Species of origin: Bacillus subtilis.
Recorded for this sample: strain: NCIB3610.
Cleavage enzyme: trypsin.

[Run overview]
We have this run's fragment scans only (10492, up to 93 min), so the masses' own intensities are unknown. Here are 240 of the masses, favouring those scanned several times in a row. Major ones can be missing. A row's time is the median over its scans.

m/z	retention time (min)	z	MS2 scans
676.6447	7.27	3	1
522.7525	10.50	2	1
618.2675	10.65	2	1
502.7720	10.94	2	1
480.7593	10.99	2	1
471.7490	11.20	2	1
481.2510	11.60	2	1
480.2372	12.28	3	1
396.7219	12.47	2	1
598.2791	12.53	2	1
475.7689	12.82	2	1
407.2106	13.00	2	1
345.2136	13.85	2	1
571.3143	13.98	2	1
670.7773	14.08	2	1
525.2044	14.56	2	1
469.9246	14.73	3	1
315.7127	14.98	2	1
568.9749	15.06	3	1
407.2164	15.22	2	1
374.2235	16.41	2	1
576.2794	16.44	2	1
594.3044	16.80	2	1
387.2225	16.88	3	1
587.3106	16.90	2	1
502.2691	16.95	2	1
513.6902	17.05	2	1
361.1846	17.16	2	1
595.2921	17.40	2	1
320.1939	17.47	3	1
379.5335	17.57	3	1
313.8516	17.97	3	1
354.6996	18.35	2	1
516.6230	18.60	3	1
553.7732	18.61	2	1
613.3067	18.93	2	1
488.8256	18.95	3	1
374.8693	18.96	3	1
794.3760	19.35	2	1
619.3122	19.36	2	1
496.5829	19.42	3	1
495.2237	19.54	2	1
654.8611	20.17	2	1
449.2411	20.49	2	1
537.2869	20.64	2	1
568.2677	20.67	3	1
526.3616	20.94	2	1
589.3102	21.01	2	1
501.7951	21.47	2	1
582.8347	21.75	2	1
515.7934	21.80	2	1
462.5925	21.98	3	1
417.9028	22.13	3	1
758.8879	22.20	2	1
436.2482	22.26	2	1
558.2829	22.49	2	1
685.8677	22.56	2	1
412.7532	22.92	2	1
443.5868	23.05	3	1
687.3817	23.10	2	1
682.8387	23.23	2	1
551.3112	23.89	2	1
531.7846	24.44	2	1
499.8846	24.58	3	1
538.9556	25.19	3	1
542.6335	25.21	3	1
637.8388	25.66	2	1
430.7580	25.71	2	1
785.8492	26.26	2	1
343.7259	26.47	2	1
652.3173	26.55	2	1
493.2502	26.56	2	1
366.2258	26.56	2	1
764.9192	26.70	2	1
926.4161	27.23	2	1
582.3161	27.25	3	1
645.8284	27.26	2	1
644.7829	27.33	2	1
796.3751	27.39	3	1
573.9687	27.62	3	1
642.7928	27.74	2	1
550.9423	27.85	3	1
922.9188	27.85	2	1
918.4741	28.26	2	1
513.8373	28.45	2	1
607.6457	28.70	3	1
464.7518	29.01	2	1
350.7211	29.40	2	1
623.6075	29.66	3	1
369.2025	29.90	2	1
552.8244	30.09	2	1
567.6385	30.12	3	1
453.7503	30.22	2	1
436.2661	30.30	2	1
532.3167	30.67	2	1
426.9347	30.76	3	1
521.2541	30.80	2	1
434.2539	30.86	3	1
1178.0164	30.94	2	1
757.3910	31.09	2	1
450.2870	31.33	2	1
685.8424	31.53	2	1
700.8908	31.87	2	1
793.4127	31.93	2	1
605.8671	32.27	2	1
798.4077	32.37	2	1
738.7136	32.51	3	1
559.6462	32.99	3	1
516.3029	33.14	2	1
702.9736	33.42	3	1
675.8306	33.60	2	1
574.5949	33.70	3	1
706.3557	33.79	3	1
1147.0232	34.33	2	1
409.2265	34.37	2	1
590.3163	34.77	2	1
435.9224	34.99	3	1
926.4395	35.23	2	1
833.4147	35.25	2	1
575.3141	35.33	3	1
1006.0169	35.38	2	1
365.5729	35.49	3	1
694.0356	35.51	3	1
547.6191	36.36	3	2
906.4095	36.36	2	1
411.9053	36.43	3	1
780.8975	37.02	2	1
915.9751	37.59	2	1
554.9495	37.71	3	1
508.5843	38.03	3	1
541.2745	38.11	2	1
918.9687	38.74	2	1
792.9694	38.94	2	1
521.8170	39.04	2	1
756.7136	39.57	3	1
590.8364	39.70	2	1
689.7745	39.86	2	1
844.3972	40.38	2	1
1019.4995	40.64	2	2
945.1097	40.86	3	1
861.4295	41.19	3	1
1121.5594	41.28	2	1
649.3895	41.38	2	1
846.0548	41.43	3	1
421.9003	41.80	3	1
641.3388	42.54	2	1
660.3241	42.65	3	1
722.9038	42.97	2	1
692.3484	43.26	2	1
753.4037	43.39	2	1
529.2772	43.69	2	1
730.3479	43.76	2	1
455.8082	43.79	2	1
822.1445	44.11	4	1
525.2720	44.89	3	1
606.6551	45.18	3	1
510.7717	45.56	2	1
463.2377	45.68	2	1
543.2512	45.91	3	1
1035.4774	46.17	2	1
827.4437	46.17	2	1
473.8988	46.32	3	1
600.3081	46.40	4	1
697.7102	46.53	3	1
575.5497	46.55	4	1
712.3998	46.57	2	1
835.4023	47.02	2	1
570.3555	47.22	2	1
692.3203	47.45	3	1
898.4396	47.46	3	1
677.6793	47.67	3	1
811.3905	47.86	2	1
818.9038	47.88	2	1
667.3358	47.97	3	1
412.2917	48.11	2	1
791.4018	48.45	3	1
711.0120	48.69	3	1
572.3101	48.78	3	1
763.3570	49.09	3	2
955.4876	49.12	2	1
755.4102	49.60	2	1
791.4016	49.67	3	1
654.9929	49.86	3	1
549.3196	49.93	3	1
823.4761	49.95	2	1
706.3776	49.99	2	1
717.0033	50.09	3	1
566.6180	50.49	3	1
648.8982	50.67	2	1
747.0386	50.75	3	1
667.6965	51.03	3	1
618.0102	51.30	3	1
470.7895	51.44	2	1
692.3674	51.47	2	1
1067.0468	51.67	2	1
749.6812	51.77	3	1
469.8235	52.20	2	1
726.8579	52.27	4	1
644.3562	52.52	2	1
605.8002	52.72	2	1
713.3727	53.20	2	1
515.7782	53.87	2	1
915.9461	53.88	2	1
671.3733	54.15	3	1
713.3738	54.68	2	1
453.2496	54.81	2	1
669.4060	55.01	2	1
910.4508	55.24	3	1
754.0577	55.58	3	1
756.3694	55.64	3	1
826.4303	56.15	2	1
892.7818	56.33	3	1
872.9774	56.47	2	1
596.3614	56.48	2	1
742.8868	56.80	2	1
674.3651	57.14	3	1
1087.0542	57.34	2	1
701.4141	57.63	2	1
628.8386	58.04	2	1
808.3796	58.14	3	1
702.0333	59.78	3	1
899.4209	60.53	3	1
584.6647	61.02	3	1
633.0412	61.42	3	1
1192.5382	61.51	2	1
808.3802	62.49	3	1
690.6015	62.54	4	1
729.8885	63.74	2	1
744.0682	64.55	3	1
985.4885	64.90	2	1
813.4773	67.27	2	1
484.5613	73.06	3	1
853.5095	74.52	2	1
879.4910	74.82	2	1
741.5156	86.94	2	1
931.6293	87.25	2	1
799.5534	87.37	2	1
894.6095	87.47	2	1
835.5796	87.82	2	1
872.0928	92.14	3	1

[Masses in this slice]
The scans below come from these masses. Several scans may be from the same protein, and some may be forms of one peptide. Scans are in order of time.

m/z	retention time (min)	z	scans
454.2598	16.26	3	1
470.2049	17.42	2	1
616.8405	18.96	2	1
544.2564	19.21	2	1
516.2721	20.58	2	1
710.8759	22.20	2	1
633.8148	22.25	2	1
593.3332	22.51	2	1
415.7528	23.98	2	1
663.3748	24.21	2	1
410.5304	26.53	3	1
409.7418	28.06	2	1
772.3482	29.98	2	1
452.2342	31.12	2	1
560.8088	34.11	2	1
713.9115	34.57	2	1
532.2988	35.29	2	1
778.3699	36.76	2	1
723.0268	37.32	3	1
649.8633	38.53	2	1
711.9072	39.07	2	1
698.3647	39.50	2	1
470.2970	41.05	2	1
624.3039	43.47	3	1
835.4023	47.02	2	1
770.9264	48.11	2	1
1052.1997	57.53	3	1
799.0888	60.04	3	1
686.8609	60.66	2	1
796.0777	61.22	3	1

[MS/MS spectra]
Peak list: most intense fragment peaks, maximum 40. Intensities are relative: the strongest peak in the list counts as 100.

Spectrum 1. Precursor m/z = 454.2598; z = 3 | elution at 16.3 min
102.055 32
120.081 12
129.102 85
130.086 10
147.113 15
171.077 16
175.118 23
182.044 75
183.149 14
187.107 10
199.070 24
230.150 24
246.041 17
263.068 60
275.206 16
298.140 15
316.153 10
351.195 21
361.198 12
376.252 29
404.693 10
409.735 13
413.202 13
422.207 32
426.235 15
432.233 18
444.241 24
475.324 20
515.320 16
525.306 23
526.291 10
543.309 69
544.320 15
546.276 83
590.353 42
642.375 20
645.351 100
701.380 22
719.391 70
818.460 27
ID: KVDTVVEDVTKK
Est. probability: 99%
Protein: ABC transporter guanosine-binding protein NupN (nupN, O05252)
Explained peaks:
Imm-E	102.06
y1-H2O	129.10
y1-NH3	130.09
y1	147.11
y2	275.21
y6-H2O^2	351.20
y3	376.25
y7^2	409.74
b4-H2O	426.24
b4	444.24
y4	475.32
a5	515.32
b5-H2O	525.31
b5-NH3	526.29
b5	543.31
y5	590.35
b6	642.38
y6-H2O	701.38
y6	719.39
y7	818.46

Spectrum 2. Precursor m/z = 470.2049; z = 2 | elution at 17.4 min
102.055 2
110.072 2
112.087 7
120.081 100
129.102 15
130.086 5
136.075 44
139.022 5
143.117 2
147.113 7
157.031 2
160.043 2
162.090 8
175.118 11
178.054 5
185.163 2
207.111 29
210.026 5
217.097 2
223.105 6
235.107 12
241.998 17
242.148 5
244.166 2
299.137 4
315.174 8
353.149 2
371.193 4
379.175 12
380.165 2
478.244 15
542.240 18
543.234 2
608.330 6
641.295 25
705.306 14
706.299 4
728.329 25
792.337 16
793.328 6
ID: FSYYGM(+15.99)R
Est. probability: 99%
Protein: Uncharacterized transporter YclF (yclF, P94408)
Explained peaks:
Imm-R-NH3	112.09
Imm-F	120.08
Imm-Y	136.08
y1	175.12
a2	207.11
b2-H2O	217.10
b2	235.11
y5^2	353.15
y3	379.18
b3-H2O	380.17
y4-CH4SO	478.24
y4	542.24
b4-H2O	543.23
y5	705.31
y6	792.34

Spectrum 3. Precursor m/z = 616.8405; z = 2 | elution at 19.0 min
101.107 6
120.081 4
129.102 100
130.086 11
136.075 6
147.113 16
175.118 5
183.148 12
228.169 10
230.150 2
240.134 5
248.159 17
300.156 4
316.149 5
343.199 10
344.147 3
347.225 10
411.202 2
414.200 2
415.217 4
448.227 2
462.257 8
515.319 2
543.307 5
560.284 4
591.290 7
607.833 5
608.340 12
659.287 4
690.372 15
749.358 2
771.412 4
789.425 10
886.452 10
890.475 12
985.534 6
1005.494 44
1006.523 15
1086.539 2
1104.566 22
Compared with scan 1, the neutral mass is about 128.09 Da lighter. The peaks in common include that scan's b5 and y1. Shifted by that mass: scan 1's y3 to 248.16 (y2 here), y4 to 347.23 (y3 here), y5 to 462.26 (y4 here), y6 to 591.29 (y5 here), y7 to 690.37 (y6 here).
ID: KVDTVVEDVTK
Est. probability: 99%
Protein: ABC transporter guanosine-binding protein NupN (nupN, O05252)
Explained peaks:
a1	101.11
y1-H2O	129.10
y1-NH3	130.09
y1	147.11
b2	228.17
y2-H2O	230.15
y2	248.16
internal VDT	316.15
b3	343.20
y3	347.23
internal VDTV	415.22
y4	462.26
b5	543.31
y5	591.29
precursor-H2O^2	607.83
y6	690.37
b7	771.41
y7	789.43
b8	886.45
y8	890.48
b9	985.53
y9	1005.49
b10	1086.54
y10	1104.57

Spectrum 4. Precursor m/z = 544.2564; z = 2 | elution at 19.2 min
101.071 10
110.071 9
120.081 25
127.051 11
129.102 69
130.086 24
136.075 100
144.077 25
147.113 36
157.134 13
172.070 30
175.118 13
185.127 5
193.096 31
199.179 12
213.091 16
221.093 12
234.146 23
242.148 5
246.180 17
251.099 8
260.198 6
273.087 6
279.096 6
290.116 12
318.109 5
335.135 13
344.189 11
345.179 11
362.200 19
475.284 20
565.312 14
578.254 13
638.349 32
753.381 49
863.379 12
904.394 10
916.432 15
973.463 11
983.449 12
ID: NGYDYLQSK
Est. probability: 99%
Protein: ABC transporter guanosine-binding protein NupN (nupN, O05252)
Explained peaks:
Imm-Q	101.07
y1-H2O	129.10
y1-NH3	130.09
Imm-Y	136.08
a2	144.08
y1	147.11
b2	172.07
internal GY-CO	193.10
internal GY	221.09
y2	234.15
internal LQ	242.15
internal YD	279.10
b3-NH3	318.11
b3	335.14
y3-H2O	344.19
y3-NH3	345.18
y3	362.20
y4	475.28
y5	638.35
y6	753.38
y7	916.43
y8	973.46

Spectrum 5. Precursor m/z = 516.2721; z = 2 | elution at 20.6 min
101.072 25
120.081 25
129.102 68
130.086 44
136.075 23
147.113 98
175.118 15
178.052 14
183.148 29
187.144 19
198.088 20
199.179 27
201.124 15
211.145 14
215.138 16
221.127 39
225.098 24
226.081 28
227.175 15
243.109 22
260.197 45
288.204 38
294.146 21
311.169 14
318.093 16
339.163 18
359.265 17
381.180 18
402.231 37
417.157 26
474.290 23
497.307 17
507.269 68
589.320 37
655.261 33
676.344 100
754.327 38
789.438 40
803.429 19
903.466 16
ID: QNLSDDVIK
Est. probability: 99%
Protein: ABC transporter guanosine-binding protein NupN (nupN, O05252)
Explained peaks:
a1	101.07
y1-H2O	129.10
y1-NH3	130.09
y1	147.11
internal LS	201.12
b2-H2O	225.10
b2-NH3	226.08
b2	243.11
y2	260.20
internal SDD	318.09
b3-NH3	339.16
y3	359.27
y4	474.29
precursor-H2O^2	507.27
y5	589.32
b6-H2O	655.26
y6	676.34
y7	789.44

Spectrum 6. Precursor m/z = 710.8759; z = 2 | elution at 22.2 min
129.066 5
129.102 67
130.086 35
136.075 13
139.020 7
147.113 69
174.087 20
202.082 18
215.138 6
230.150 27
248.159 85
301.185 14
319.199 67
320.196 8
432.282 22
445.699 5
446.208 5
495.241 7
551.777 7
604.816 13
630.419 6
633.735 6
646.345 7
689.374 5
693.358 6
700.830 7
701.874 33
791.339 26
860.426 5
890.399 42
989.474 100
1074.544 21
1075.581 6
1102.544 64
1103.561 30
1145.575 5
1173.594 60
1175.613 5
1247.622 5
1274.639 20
ID: EFNREDVVIATK
Est. probability: 99%
Protein: Aldo-keto reductase IolS (iolS, P46336)
Explained peaks:
y1-H2O	129.10
y1-NH3	130.09
y1	147.11
y2-H2O	230.15
y2	248.16
y3-H2O	301.19
y3	319.20
y4	432.28
b7^2	445.70
b8^2	495.24
b9^2	551.78
y6	630.42
y11^2	646.35
precursor-H2O^2	701.87
b6	791.34
b7	890.40
b8	989.47
b9	1102.54
b10	1173.59
b11	1274.64

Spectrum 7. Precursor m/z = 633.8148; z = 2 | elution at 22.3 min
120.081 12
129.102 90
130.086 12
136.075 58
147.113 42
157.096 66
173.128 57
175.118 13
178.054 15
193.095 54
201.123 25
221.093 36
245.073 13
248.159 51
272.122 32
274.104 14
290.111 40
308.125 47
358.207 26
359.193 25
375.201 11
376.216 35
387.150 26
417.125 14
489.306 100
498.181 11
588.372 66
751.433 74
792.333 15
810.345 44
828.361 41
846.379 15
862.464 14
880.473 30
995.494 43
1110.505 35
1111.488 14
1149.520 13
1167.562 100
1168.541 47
ID: VGDDEYVLQTK
Est. probability: 99%
Protein: 4-deoxy-L-threo-5-hexosulose-uronate ketol-isomerase (kduI, P50843)
Explained peaks:
a2	129.10
y1-NH3	130.09
Imm-Y	136.08
y1	147.11
b2	157.10
y2	248.16
b3	272.12
y3-H2O	358.21
y3-NH3	359.19
y3	376.22
b4	387.15
internal GDDE	417.13
y4	489.31
b5-H2O	498.18
y5	588.37
y6	751.43
y7-H2O	862.46
y7	880.47
y8	995.49
y10-H2O	1149.52
y10	1167.56

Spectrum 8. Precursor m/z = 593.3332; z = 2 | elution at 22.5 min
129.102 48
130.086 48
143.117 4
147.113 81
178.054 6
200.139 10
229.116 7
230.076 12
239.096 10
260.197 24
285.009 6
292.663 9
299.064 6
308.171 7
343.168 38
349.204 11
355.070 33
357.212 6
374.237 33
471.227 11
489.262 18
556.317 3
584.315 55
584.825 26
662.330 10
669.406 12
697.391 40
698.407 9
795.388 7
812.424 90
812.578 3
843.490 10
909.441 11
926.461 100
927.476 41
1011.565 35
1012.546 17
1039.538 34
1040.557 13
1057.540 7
ID: RADQLIDNIK
Est. probability: 99%
Protein: Aldo-keto reductase IolS (iolS, P46336)
Explained peaks:
y1-H2O	129.10
y1-NH3	130.09
y1	147.11
internal ID	229.12
internal DN	230.08
y2	260.20
b5^2	292.66
b3	343.17
b6^2	349.20
y3-NH3	357.21
y3	374.24
b4	471.23
y4	489.26
a5	556.32
b5	584.32
precursor-NH3^2	584.83
b6	697.39
y6-NH3	698.41
b7-NH3	795.39
b7	812.42
y7	843.49
b8-NH3	909.44
b8	926.46
y9-H2O	1011.57
y9-NH3	1012.55
b9	1039.54

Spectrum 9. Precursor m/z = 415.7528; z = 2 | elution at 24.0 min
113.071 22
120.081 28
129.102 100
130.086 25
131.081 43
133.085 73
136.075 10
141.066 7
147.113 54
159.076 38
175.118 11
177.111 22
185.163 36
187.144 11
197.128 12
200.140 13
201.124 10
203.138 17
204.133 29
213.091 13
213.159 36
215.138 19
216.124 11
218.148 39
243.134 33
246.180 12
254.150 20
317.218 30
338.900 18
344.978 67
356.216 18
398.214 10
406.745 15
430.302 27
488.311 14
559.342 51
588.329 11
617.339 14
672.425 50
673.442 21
ID: GTLELVAK
Est. probability: 99%
Protein: Phenylalanine--tRNA ligase alpha subunit (pheS, P17921)
Explained peaks:
y1-H2O	129.10
y1-NH3	130.09
a2	131.08
b2-H2O	141.07
y1	147.11
b2	159.08
y2-H2O	200.14
y2-NH3	201.12
y2	218.15
b3-H2O	254.15
y3	317.22
internal LEL	356.22
precursor-H2O^2	406.75
y4	430.30
y5	559.34
y6	672.43

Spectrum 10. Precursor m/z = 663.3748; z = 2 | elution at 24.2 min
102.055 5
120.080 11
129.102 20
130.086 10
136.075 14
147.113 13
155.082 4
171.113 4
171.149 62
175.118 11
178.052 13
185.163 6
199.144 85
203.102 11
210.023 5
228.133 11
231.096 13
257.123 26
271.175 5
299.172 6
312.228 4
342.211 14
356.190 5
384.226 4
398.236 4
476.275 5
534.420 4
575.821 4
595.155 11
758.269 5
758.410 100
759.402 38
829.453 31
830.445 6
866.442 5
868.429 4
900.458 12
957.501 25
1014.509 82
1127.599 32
ID: VVIGGAAPGQSELK
Est. probability: 99%
Protein: 4-deoxy-L-threo-5-hexosulose-uronate ketol-isomerase (kduI, P50843)
Explained peaks:
Imm-E	102.06
y1-H2O	129.10
y1-NH3	130.09
y1	147.11
internal PG	155.08
internal IG	171.11
a2	171.15
b2	199.14
internal IGG	228.13
internal GGAA	257.12
internal IGGA	299.17
b3	312.23
y4	476.28
y7	758.41
y8	829.45
y10	957.50
y11	1014.51
y12	1127.60

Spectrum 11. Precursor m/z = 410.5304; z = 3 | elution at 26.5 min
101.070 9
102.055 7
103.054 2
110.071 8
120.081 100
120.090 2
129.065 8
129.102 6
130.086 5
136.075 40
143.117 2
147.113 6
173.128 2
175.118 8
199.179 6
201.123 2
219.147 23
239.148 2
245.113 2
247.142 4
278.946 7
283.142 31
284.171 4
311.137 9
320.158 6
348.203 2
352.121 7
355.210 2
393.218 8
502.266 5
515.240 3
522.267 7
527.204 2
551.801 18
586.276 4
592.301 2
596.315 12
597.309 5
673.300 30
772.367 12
ID: FYFVSAC(+57.02)AHK
Est. probability: 99%
Protein: 4-deoxy-L-threo-5-hexosulose-uronate ketol-isomerase (kduI, P50843)
Explained peaks:
Imm-H	110.07
Imm-F	120.08
y1-H2O	129.10
y1-NH3	130.09
Imm-Y	136.08
y1	147.11
internal FV-CO	219.15
internal FV	247.14
a2	283.14
y2	284.17
b2	311.14
y3	355.21
y4	515.24
y5	586.28
y6	673.30
y7	772.37

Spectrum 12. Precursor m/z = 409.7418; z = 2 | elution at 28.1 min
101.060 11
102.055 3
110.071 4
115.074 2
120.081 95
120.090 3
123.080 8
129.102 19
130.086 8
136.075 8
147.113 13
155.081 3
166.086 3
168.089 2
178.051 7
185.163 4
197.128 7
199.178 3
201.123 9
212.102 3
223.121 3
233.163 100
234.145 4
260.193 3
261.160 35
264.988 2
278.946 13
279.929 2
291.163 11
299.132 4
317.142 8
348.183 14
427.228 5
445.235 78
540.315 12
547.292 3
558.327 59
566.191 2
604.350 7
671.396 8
ID: FILPGGSK
Est. probability: 99%
Protein: Corrinoid adenosyltransferase (yvqK, O34899)
Explained peaks:
Imm-F	120.08
y1-H2O	129.10
y1-NH3	130.09
y1	147.11
internal PG	155.08
y4-NH3^2	166.09
internal PGG	212.10
y5^2	223.12
a2	233.16
y2	234.15
b2	261.16
y3	291.16
internal PGGS	299.13
y4	348.18
y5-H2O	427.23
y5	445.24
y6-H2O	540.32
y6	558.33
y7	671.40

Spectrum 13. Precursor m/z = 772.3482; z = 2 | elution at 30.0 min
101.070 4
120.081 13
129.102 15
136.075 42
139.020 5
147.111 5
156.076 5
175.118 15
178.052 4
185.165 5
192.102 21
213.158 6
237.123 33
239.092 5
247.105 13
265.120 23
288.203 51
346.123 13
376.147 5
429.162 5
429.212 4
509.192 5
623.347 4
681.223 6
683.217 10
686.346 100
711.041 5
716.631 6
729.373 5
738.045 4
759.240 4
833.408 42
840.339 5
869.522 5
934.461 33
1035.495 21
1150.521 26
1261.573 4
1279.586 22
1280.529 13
ID: YTEDTTFPEGDLR
Est. probability: 99%
Protein: Aldo-keto reductase IolS (iolS, P46336)
Explained peaks:
Imm-F	120.08
Imm-Y	136.08
y1	175.12
a2	237.12
b2-H2O	247.11
b2	265.12
y2	288.20
internal TED	346.12
b3-H2O	376.15
b4	509.19
y6	686.35
y7	833.41
b7-H2O	840.34
y8	934.46
y9	1035.50
y10	1150.52
y11-H2O	1261.57
y11	1279.59

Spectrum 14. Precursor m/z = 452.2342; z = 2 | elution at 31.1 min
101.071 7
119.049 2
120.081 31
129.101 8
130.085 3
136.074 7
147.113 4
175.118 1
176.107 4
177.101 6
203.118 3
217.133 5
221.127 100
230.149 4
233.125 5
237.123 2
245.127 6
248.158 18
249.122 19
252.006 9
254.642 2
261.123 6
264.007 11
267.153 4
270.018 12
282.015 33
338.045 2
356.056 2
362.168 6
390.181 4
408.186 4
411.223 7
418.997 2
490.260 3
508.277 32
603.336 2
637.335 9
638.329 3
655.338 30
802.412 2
ID: TFFPYTK
Est. probability: 99%
Protein: Aldo-keto reductase IolS (iolS, P46336)
Explained peaks:
Imm-F	120.08
y1-H2O	129.10
y1-NH3	130.09
Imm-Y	136.07
y1	147.11
internal FP-CO	217.13
a2	221.13
y2-H2O	230.15
internal FP	245.13
y2	248.16
b2	249.12
y4^2	254.64
internal PY	261.12
internal PYT	362.17
y3	411.22
y4-H2O	490.26
y4	508.28
y5-H2O	637.34
y5	655.34
y6	802.41

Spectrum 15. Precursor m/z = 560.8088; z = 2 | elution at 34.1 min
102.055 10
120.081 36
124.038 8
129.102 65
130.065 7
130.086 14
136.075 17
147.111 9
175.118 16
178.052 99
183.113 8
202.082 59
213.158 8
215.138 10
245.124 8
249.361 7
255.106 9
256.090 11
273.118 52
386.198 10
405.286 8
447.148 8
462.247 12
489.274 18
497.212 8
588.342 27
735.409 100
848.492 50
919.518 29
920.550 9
ID: NSAIFVNISR
Est. probability: 99%
Protein: Probable 2-ketogluconate reductase (yvcT, O32264)
Explained peaks:
Imm-F	120.08
y1	175.12
b2	202.08
a3	245.12
b3-H2O	255.11
b3-NH3	256.09
b3	273.12
b4	386.20
y4	489.27
y5	588.34
y6	735.41
y7	848.49
y8	919.52

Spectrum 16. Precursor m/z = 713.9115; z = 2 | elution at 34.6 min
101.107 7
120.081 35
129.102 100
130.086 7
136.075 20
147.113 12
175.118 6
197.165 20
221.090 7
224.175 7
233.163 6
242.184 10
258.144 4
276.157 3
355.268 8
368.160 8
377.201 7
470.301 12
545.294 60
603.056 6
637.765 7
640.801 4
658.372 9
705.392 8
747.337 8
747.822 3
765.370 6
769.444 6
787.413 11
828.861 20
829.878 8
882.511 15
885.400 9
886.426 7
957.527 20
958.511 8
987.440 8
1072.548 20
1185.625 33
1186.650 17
ID: KIIDGLEIPATEK
Est. probability: 99%
Protein: ABC transporter guanosine-binding protein NupN (nupN, O05252)
Explained peaks:
a1	101.11
y1-H2O	129.10
y1-NH3	130.09
y1	147.11
b2-H2O	224.18
b2	242.18
y2-H2O	258.14
y2	276.16
b3	355.27
y3	377.20
b4	470.30
y5	545.29
y6	658.37
precursor-NH3^2	705.39
b7	769.44
y7	787.41
y9	957.53
y10	1072.55
y11	1185.63

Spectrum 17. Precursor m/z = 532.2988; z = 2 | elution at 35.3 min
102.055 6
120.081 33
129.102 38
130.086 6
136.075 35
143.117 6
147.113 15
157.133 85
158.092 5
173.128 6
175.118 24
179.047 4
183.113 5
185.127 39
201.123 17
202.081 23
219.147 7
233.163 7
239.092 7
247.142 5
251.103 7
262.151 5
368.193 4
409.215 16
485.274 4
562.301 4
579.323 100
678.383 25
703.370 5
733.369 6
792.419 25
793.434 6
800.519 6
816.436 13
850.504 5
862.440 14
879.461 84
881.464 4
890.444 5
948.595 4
ID: ALSNVGLFSR
Est. probability: 99%
Protein: Uronate isomerase (uxaC, O34808)
Explained peaks:
Imm-F	120.08
a2	157.13
y1-NH3	158.09
internal LS-CO	173.13
y1	175.12
internal LS-H2O	183.11
b2	185.13
internal LS	201.12
internal SN	202.08
y2	262.15
b4-H2O	368.19
y3	409.22
b5	485.27
y5-NH3	562.30
y5	579.32
y6	678.38
y7	792.42
y8-NH3	862.44
y8	879.46

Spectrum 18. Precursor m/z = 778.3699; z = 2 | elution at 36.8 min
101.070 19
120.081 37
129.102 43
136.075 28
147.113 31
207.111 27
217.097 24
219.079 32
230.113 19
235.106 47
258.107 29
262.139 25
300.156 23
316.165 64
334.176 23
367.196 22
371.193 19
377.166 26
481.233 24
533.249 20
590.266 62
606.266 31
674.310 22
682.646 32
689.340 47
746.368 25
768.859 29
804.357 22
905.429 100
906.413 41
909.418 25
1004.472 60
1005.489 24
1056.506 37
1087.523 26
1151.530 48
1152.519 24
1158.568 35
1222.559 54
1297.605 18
ID: FSVAM(+15.99)VTDVGGVDDK
Est. probability: 99%
Protein: ABC transporter guanosine-binding protein NupN (nupN, O05252)
Explained peaks:
Imm-F	120.08
y1-H2O	129.10
y1	147.11
a2	207.11
b2-H2O	217.10
internal AM(+15.99)	219.08
b2	235.11
y2	262.14
b3-H2O	316.17
b3	334.18
y3	377.17
y5	533.25
y7	689.34
precursor-CH4SO^2	746.37
y9	905.43
y10	1004.47
b10-H2O	1005.49
y11-CH4SO	1087.52
y11	1151.53
y12-CH4SO	1158.57
y12	1222.56

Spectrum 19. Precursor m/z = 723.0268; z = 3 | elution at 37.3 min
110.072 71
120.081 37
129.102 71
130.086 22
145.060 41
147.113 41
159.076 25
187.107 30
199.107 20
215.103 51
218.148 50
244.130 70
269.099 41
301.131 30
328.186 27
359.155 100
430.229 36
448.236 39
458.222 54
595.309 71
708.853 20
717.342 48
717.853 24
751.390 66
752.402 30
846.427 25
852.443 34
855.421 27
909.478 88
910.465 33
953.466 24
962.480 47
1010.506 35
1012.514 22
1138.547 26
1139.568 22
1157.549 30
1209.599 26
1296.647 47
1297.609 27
ID: SGVDVIYHSAGATGTGVFTEAK
Est. probability: 99%
Protein: ABC transporter guanosine-binding protein NupN (nupN, O05252)
Explained peaks:
Imm-H	110.07
Imm-F	120.08
y1-H2O	129.10
y1-NH3	130.09
b2	145.06
y1	147.11
internal SA	159.08
internal VD-CO	187.11
internal VD	215.10
y2	218.15
b3	244.13
internal DVI	328.19
b4	359.16
y4-H2O	430.23
y4	448.24
b5	458.22
y5	595.31
b15^2	708.85
y15^2	717.34
y7	751.39
y17-H2O^2	846.43
y8	852.44
y17^2	855.42
y9	909.48
y19-H2O^2	953.47
y19^2	962.48
y10	1010.51
y12	1138.55
b12-H2O	1139.57
b12	1157.55
y13	1209.60
y14	1296.65
b14-H2O	1297.61

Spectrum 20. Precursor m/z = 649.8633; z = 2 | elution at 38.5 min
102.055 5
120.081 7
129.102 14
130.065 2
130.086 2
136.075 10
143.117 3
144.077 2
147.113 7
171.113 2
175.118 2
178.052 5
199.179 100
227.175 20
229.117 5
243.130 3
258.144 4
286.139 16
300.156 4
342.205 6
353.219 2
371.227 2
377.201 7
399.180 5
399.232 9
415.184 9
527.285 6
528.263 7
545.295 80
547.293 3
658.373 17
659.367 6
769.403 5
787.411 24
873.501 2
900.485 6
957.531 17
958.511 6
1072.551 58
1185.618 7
Against scan 16, the neutral mass is about 128.10 Da lighter. The peaks in common include that scan's y1, y3, y5, y6, y7, y9, y10 and y11. Moved by the same mass: that scan's b3 to 227.18 (b2 here), b4 to 342.21 (b3 here).
ID: IIDGLEIPATEK
Est. probability: 99%
Protein: ABC transporter guanosine-binding protein NupN (nupN, O05252)
Explained peaks:
Imm-E	102.06
y1-H2O	129.10
y1-NH3	130.09
internal GL-CO	143.12
y1	147.11
internal GL	171.11
a2	199.18
b2	227.18
internal ID	229.12
y2-H2O	258.14
internal IDG	286.14
internal GLE	300.16
b3	342.21
a4	371.23
y3	377.20
b4	399.23
internal DGLE	415.18
y5-H2O	527.29
y5-NH3	528.26
y5	545.30
y6	658.37
y7-H2O	769.40
y7	787.41
y9	957.53
y10	1072.55
y11	1185.62

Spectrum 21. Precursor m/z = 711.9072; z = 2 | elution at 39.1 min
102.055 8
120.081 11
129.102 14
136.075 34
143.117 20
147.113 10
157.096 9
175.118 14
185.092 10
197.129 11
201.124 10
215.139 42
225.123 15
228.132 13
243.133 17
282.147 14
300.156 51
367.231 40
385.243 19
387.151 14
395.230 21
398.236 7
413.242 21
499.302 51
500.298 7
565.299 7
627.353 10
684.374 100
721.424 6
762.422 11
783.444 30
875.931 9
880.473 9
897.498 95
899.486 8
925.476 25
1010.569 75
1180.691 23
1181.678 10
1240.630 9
ID: EIGIINVGQPGAVR
Est. probability: 99%
Protein: 4-deoxy-L-threo-5-hexosulose-uronate ketol-isomerase (kduI, P50843)
Explained peaks:
a1	102.06
internal VG-CO	129.10
internal VG	157.10
y1	175.12
a2	215.14
b2-H2O	225.12
internal IN	228.13
b2	243.13
b3-H2O	282.15
b3	300.16
a4	385.24
b4-H2O	395.23
internal GIIN	398.24
b4	413.24
y5	499.30
y6	627.35
y7	684.37
b7-H2O	721.42
y8	783.44
y9-NH3	880.47
y9	897.50
y10	1010.57
y12	1180.69

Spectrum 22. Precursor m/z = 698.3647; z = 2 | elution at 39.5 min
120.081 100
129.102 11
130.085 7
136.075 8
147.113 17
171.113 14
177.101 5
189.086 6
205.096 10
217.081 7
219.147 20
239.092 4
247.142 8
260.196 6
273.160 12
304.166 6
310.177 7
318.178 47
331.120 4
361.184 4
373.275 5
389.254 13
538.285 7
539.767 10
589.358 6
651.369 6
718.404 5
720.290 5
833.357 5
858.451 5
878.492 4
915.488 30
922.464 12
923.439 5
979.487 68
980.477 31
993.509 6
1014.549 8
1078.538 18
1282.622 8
ID: IGFVGGM(+15.99)ESELIK
Est. probability: 99%
Protein: ABC transporter guanosine-binding protein NupN (nupN, O05252)
Explained peaks:
Imm-F	120.08
y1-H2O	129.10
y1-NH3	130.09
y1	147.11
b2	171.11
internal GF-CO	177.10
internal ES-CO	189.09
internal GF	205.10
internal ES	217.08
internal FV-CO	219.15
internal FV	247.14
y2	260.20
internal GFV	304.17
b3	318.18
internal GFVG	361.18
y3	373.28
y10^2	539.77
y5	589.36
y6	718.40
y8-CH4SO	858.45
y8	922.46
y9	979.49
y10-CH4SO	1014.55
y10	1078.54
y12	1282.62

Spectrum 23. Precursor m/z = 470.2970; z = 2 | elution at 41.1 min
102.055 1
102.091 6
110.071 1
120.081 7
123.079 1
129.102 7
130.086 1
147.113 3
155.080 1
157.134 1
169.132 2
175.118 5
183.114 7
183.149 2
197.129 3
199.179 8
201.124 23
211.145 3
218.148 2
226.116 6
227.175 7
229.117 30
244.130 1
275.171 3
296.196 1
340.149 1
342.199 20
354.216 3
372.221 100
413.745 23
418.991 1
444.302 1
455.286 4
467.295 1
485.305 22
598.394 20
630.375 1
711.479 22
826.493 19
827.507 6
ID: IDILIPGAK
Est. probability: 99%
Protein: Aldo-keto reductase IolS (iolS, P46336)
Explained peaks:
y1-H2O	129.10
y1-NH3	130.09
y1	147.11
internal PG	155.08
internal IP-CO	183.15
internal IL-CO	199.18
a2	201.12
internal IP	211.15
y2	218.15
internal PGA	226.12
internal IL	227.18
b2	229.12
y3	275.17
b3	342.20
y4	372.22
y8^2	413.75
b4	455.29
y5	485.31
y6	598.39
y7	711.48
y8	826.49

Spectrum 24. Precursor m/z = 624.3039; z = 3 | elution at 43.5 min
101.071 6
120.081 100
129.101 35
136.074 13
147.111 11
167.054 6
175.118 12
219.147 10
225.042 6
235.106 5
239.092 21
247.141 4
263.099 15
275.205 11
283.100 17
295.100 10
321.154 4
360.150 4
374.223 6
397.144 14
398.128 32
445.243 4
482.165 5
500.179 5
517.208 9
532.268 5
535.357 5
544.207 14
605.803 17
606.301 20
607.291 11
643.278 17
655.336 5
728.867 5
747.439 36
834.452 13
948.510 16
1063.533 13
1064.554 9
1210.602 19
ID: QGNDFVFDNSPDFLKK
Est. probability: 99%
Protein: Aldo-keto reductase IolS (iolS, P46336)
Explained peaks:
a1	101.07
Imm-F	120.08
y1-H2O	129.10
y1	147.11
internal FV-CO	219.15
internal DF-CO	235.11
internal FV	247.14
internal DF	263.10
y2	275.21
b3-NH3	283.10
internal PDF	360.15
y6^2	374.22
b4-H2O	397.14
b4-NH3	398.13
y9^2	532.27
y4	535.36
b5-H2O	544.21
y10^2	605.80
y10^2 iso1	606.30
b6-H2O	643.28
y11^2	655.34
y12^2	728.87
y6	747.44
y7	834.45
y8	948.51
y9	1063.53
y10	1210.60

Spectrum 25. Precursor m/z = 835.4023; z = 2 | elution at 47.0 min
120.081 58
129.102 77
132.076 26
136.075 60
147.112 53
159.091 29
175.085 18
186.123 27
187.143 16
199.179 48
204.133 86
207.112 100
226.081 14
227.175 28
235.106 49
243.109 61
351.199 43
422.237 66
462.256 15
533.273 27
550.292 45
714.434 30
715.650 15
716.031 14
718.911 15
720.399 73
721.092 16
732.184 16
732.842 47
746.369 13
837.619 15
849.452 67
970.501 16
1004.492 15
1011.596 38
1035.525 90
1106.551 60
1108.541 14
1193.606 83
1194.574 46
ID: SFNQSAWEGIQAFGK
Est. probability: 99%
Protein: ABC transporter guanosine-binding protein NupN (nupN, O05252)
Explained peaks:
Imm-F	120.08
y1-H2O	129.10
y1	147.11
Imm-W	159.09
y2-H2O	186.12
y2	204.13
a2	207.11
b2	235.11
internal NQ	243.11
y3	351.20
y4	422.24
y5-NH3	533.27
y5	550.29
y7	720.40
y8	849.45
y9	1035.53
y10	1106.55

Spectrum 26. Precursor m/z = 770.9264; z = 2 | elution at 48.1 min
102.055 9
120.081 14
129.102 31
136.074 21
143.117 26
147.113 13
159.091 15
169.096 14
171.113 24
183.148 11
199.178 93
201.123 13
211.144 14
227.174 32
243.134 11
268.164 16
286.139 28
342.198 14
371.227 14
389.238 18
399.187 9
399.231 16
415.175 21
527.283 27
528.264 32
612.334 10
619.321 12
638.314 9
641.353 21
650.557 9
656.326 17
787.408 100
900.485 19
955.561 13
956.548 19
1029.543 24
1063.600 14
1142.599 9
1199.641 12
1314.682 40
Against scan 20, this peptide measures about 242.13 Da heavier. Shared peaks include that scan's b2, b3 and b4. Shifted by that mass: scan 20's y1 to 389.24 (y3 here), y3 to 619.32 (y5 here), y5 to 787.41 (y7 here), y7 to 1029.54 (y9 here), y9 to 1199.64 (y11 here).
ID: IIDGLEIPATEKEL
Est. probability: 99%
Protein: ABC transporter guanosine-binding protein NupN (nupN, O05252)
Explained peaks:
Imm-E	102.06
internal GL-CO	143.12
internal PA	169.10
internal GL	171.11
internal IP-CO	183.15
a2	199.18
internal IP	211.14
b2	227.17
y2-H2O	243.13
internal IDG	286.14
b3	342.20
y3-H2O	371.23
y3	389.24
internal PATE	399.19
b4	399.23
internal PATEK	527.28
y5	619.32
b6	641.35
internal PATEKE	656.33
y7	787.41
y9	1029.54
y11	1199.64
y12	1314.68

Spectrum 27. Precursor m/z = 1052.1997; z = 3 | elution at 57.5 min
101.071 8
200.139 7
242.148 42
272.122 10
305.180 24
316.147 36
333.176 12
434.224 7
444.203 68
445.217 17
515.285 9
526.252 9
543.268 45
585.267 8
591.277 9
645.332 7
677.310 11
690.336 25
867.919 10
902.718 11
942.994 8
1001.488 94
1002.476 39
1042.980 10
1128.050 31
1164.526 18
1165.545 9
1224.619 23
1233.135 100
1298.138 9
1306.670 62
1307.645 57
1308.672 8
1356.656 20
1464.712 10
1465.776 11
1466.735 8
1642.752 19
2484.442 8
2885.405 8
ID: SDLQVFPIGLGTNAVGGHNLYPNLNEETGK
Est. probability: 90%
Protein: Aldo-keto reductase IolS (iolS, P46336)
Explained peaks:
Imm-Q	101.07
internal LQ	242.15
y3	305.18
b3	316.15
y4	434.22
b4	444.20
b5-NH3	526.25
b5	543.27
y6	677.31
b6	690.34
y9	1001.49
y20^2	1042.98
y22^2	1128.05
y10	1164.53
y24-NH3^2	1224.62
y24^2	1233.14
y25-NH3^2	1298.14
y25^2	1306.67
y15	1642.75

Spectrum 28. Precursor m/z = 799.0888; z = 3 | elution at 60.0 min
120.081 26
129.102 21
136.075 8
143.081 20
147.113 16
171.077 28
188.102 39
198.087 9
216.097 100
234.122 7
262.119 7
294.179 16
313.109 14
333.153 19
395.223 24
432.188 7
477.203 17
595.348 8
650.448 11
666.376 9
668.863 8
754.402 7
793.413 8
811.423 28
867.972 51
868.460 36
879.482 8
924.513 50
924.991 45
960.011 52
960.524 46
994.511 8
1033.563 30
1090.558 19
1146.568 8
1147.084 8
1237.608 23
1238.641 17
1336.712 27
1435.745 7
ID: NTNFAIIDAVVDKDNVASITFK
Est. probability: 99%
Protein: ABC transporter guanosine-binding protein NupN (nupN, O05252)
Explained peaks:
Imm-F	120.08
y1-H2O	129.10
y1	147.11
a2	188.10
b2-H2O	198.09
b2	216.10
internal NF-CO	234.12
internal NF	262.12
y2	294.18
b3-NH3	313.11
internal NFA	333.15
y3	395.22
b4	477.20
y5	595.35
y6	666.38
y12^2	668.86
precursor-NH3^3	793.41
y15^2	811.42
y16^2	867.97
y8	879.48
y17^2	924.51
y18^2	960.01
y9	994.51
y19^2	1033.56
y12	1336.71

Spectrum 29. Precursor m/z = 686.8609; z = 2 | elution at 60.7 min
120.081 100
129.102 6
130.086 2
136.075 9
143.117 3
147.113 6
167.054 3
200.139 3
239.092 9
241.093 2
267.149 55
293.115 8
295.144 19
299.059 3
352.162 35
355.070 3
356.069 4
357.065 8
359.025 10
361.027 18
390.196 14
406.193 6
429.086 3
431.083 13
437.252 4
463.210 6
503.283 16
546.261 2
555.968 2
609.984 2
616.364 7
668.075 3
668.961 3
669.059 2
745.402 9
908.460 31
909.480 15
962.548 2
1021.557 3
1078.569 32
ID: FFGIYEILNEK
Est. probability: 99%
Protein: Uronate isomerase (uxaC, O34808)
Explained peaks:
Imm-F	120.08
y1-H2O	129.10
y1-NH3	130.09
Imm-Y	136.08
y1	147.11
a2	267.15
b2	295.14
b3	352.16
y3	390.20
internal IYE	406.19
y4	503.28
y5	616.36
y6	745.40
y7	908.46
y8	1021.56
y9	1078.57

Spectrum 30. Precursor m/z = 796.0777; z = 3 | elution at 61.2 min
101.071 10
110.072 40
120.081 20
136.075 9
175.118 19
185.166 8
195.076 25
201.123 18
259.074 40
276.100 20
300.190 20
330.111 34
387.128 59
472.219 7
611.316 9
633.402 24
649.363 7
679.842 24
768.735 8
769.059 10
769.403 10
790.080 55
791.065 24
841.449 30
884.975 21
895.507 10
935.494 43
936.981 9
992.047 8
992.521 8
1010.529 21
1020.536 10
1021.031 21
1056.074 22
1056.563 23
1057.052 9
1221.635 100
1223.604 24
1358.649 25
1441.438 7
ID: QM(+15.99)AGITSPLLHPNDFDFVVIR
Est. probability: 99%
Protein: Probable tartrate dehydrogenase/decarboxylase (ycsA, P42958)
Explained peaks:
a1	101.07
Imm-H	110.07
Imm-F	120.08
y1	175.12
b2-NH3	259.07
b2	276.10
b3-NH3	330.11
b4-NH3	387.13
y10^2	611.32
y5	633.40
y11^2	679.84
precursor-H2O^3	790.08
y14^2	841.45
y15^2	884.98
y7	895.51
y16^2	935.49
y17^2	992.05
y8-H2O	992.52
y8	1010.53
y18^2	1020.54
y18^2 iso1	1021.03
y19^2	1056.07
y10	1221.64

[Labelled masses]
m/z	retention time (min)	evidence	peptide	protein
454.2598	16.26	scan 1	KVDTVVEDVTKK	nupN
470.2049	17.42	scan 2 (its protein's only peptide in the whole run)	FSYYGM(+15.99)R	yclF (rests on one peptide)
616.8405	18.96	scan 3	KVDTVVEDVTK	nupN
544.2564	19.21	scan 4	NGYDYLQSK	nupN
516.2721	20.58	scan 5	QNLSDDVIK	nupN
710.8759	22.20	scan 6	EFNREDVVIATK	iolS
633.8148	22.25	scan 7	VGDDEYVLQTK	kduI
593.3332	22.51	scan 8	RADQLIDNIK	iolS
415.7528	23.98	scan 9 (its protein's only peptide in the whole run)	GTLELVAK	pheS (rests on one peptide)
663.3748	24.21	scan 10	VVIGGAAPGQSELK	kduI
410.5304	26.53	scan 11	FYFVSAC(+57.02)AHK	kduI
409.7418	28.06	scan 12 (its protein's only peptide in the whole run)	FILPGGSK	yvqK (rests on one peptide)
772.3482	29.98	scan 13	YTEDTTFPEGDLR	iolS
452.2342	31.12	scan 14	TFFPYTK	iolS
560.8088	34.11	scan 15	NSAIFVNISR	yvcT
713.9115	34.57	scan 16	KIIDGLEIPATEK	nupN
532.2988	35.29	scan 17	ALSNVGLFSR	uxaC
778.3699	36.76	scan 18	FSVAM(+15.99)VTDVGGVDDK	nupN
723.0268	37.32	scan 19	SGVDVIYHSAGATGTGVFTEAK	nupN
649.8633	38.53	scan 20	IIDGLEIPATEK	nupN
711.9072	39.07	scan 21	EIGIINVGQPGAVR	kduI
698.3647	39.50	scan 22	IGFVGGM(+15.99)ESELIK	nupN
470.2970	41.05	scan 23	IDILIPGAK	iolS
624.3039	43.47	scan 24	QGNDFVFDNSPDFLKK	iolS
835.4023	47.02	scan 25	SFNQSAWEGIQAFGK	nupN
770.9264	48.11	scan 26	IIDGLEIPATEKEL	nupN
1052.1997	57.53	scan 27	SDLQVFPIGLGTNAVGGHNLYPNLNEETGK	iolS
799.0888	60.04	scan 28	NTNFAIIDAVVDKDNVASITFK	nupN
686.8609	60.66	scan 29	FFGIYEILNEK	uxaC
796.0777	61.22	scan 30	QM(+15.99)AGITSPLLHPNDFDFVVIR	ycsA

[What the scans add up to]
- Scans 1, 3, 4, 5, 16, 18, 19, 20, 22, 25, 26 and 28: 12 peptides of ABC transporter guanosine-binding protein NupN (nupN, O05252). These scans cover residues 39-68, 77-85, 125-146, 167-179, 222-243, 284-295, 323-331 and 339-353 of its 359 residues.
- Scans 6, 8, 13, 14, 23, 24 and 27: 7 peptides of Aldo-keto reductase IolS (iolS, P46336). These scans cover residues 9-38, 73-84, 90-105, 188-194, 215-227 and 273-291 of its 310 residues.
- Scans 7, 10, 11 and 21: 4 peptides of 4-deoxy-L-threo-5-hexosulose-uronate ketol-isomerase (kduI, P50843). These scans cover residues 45-58, 75-99 and 123-132 of its 275 residues.
- Scans 17 and 29: 2 peptides of Uronate isomerase (uxaC, O34808). These scans cover residues 111-121 and 395-404 of its 473 residues.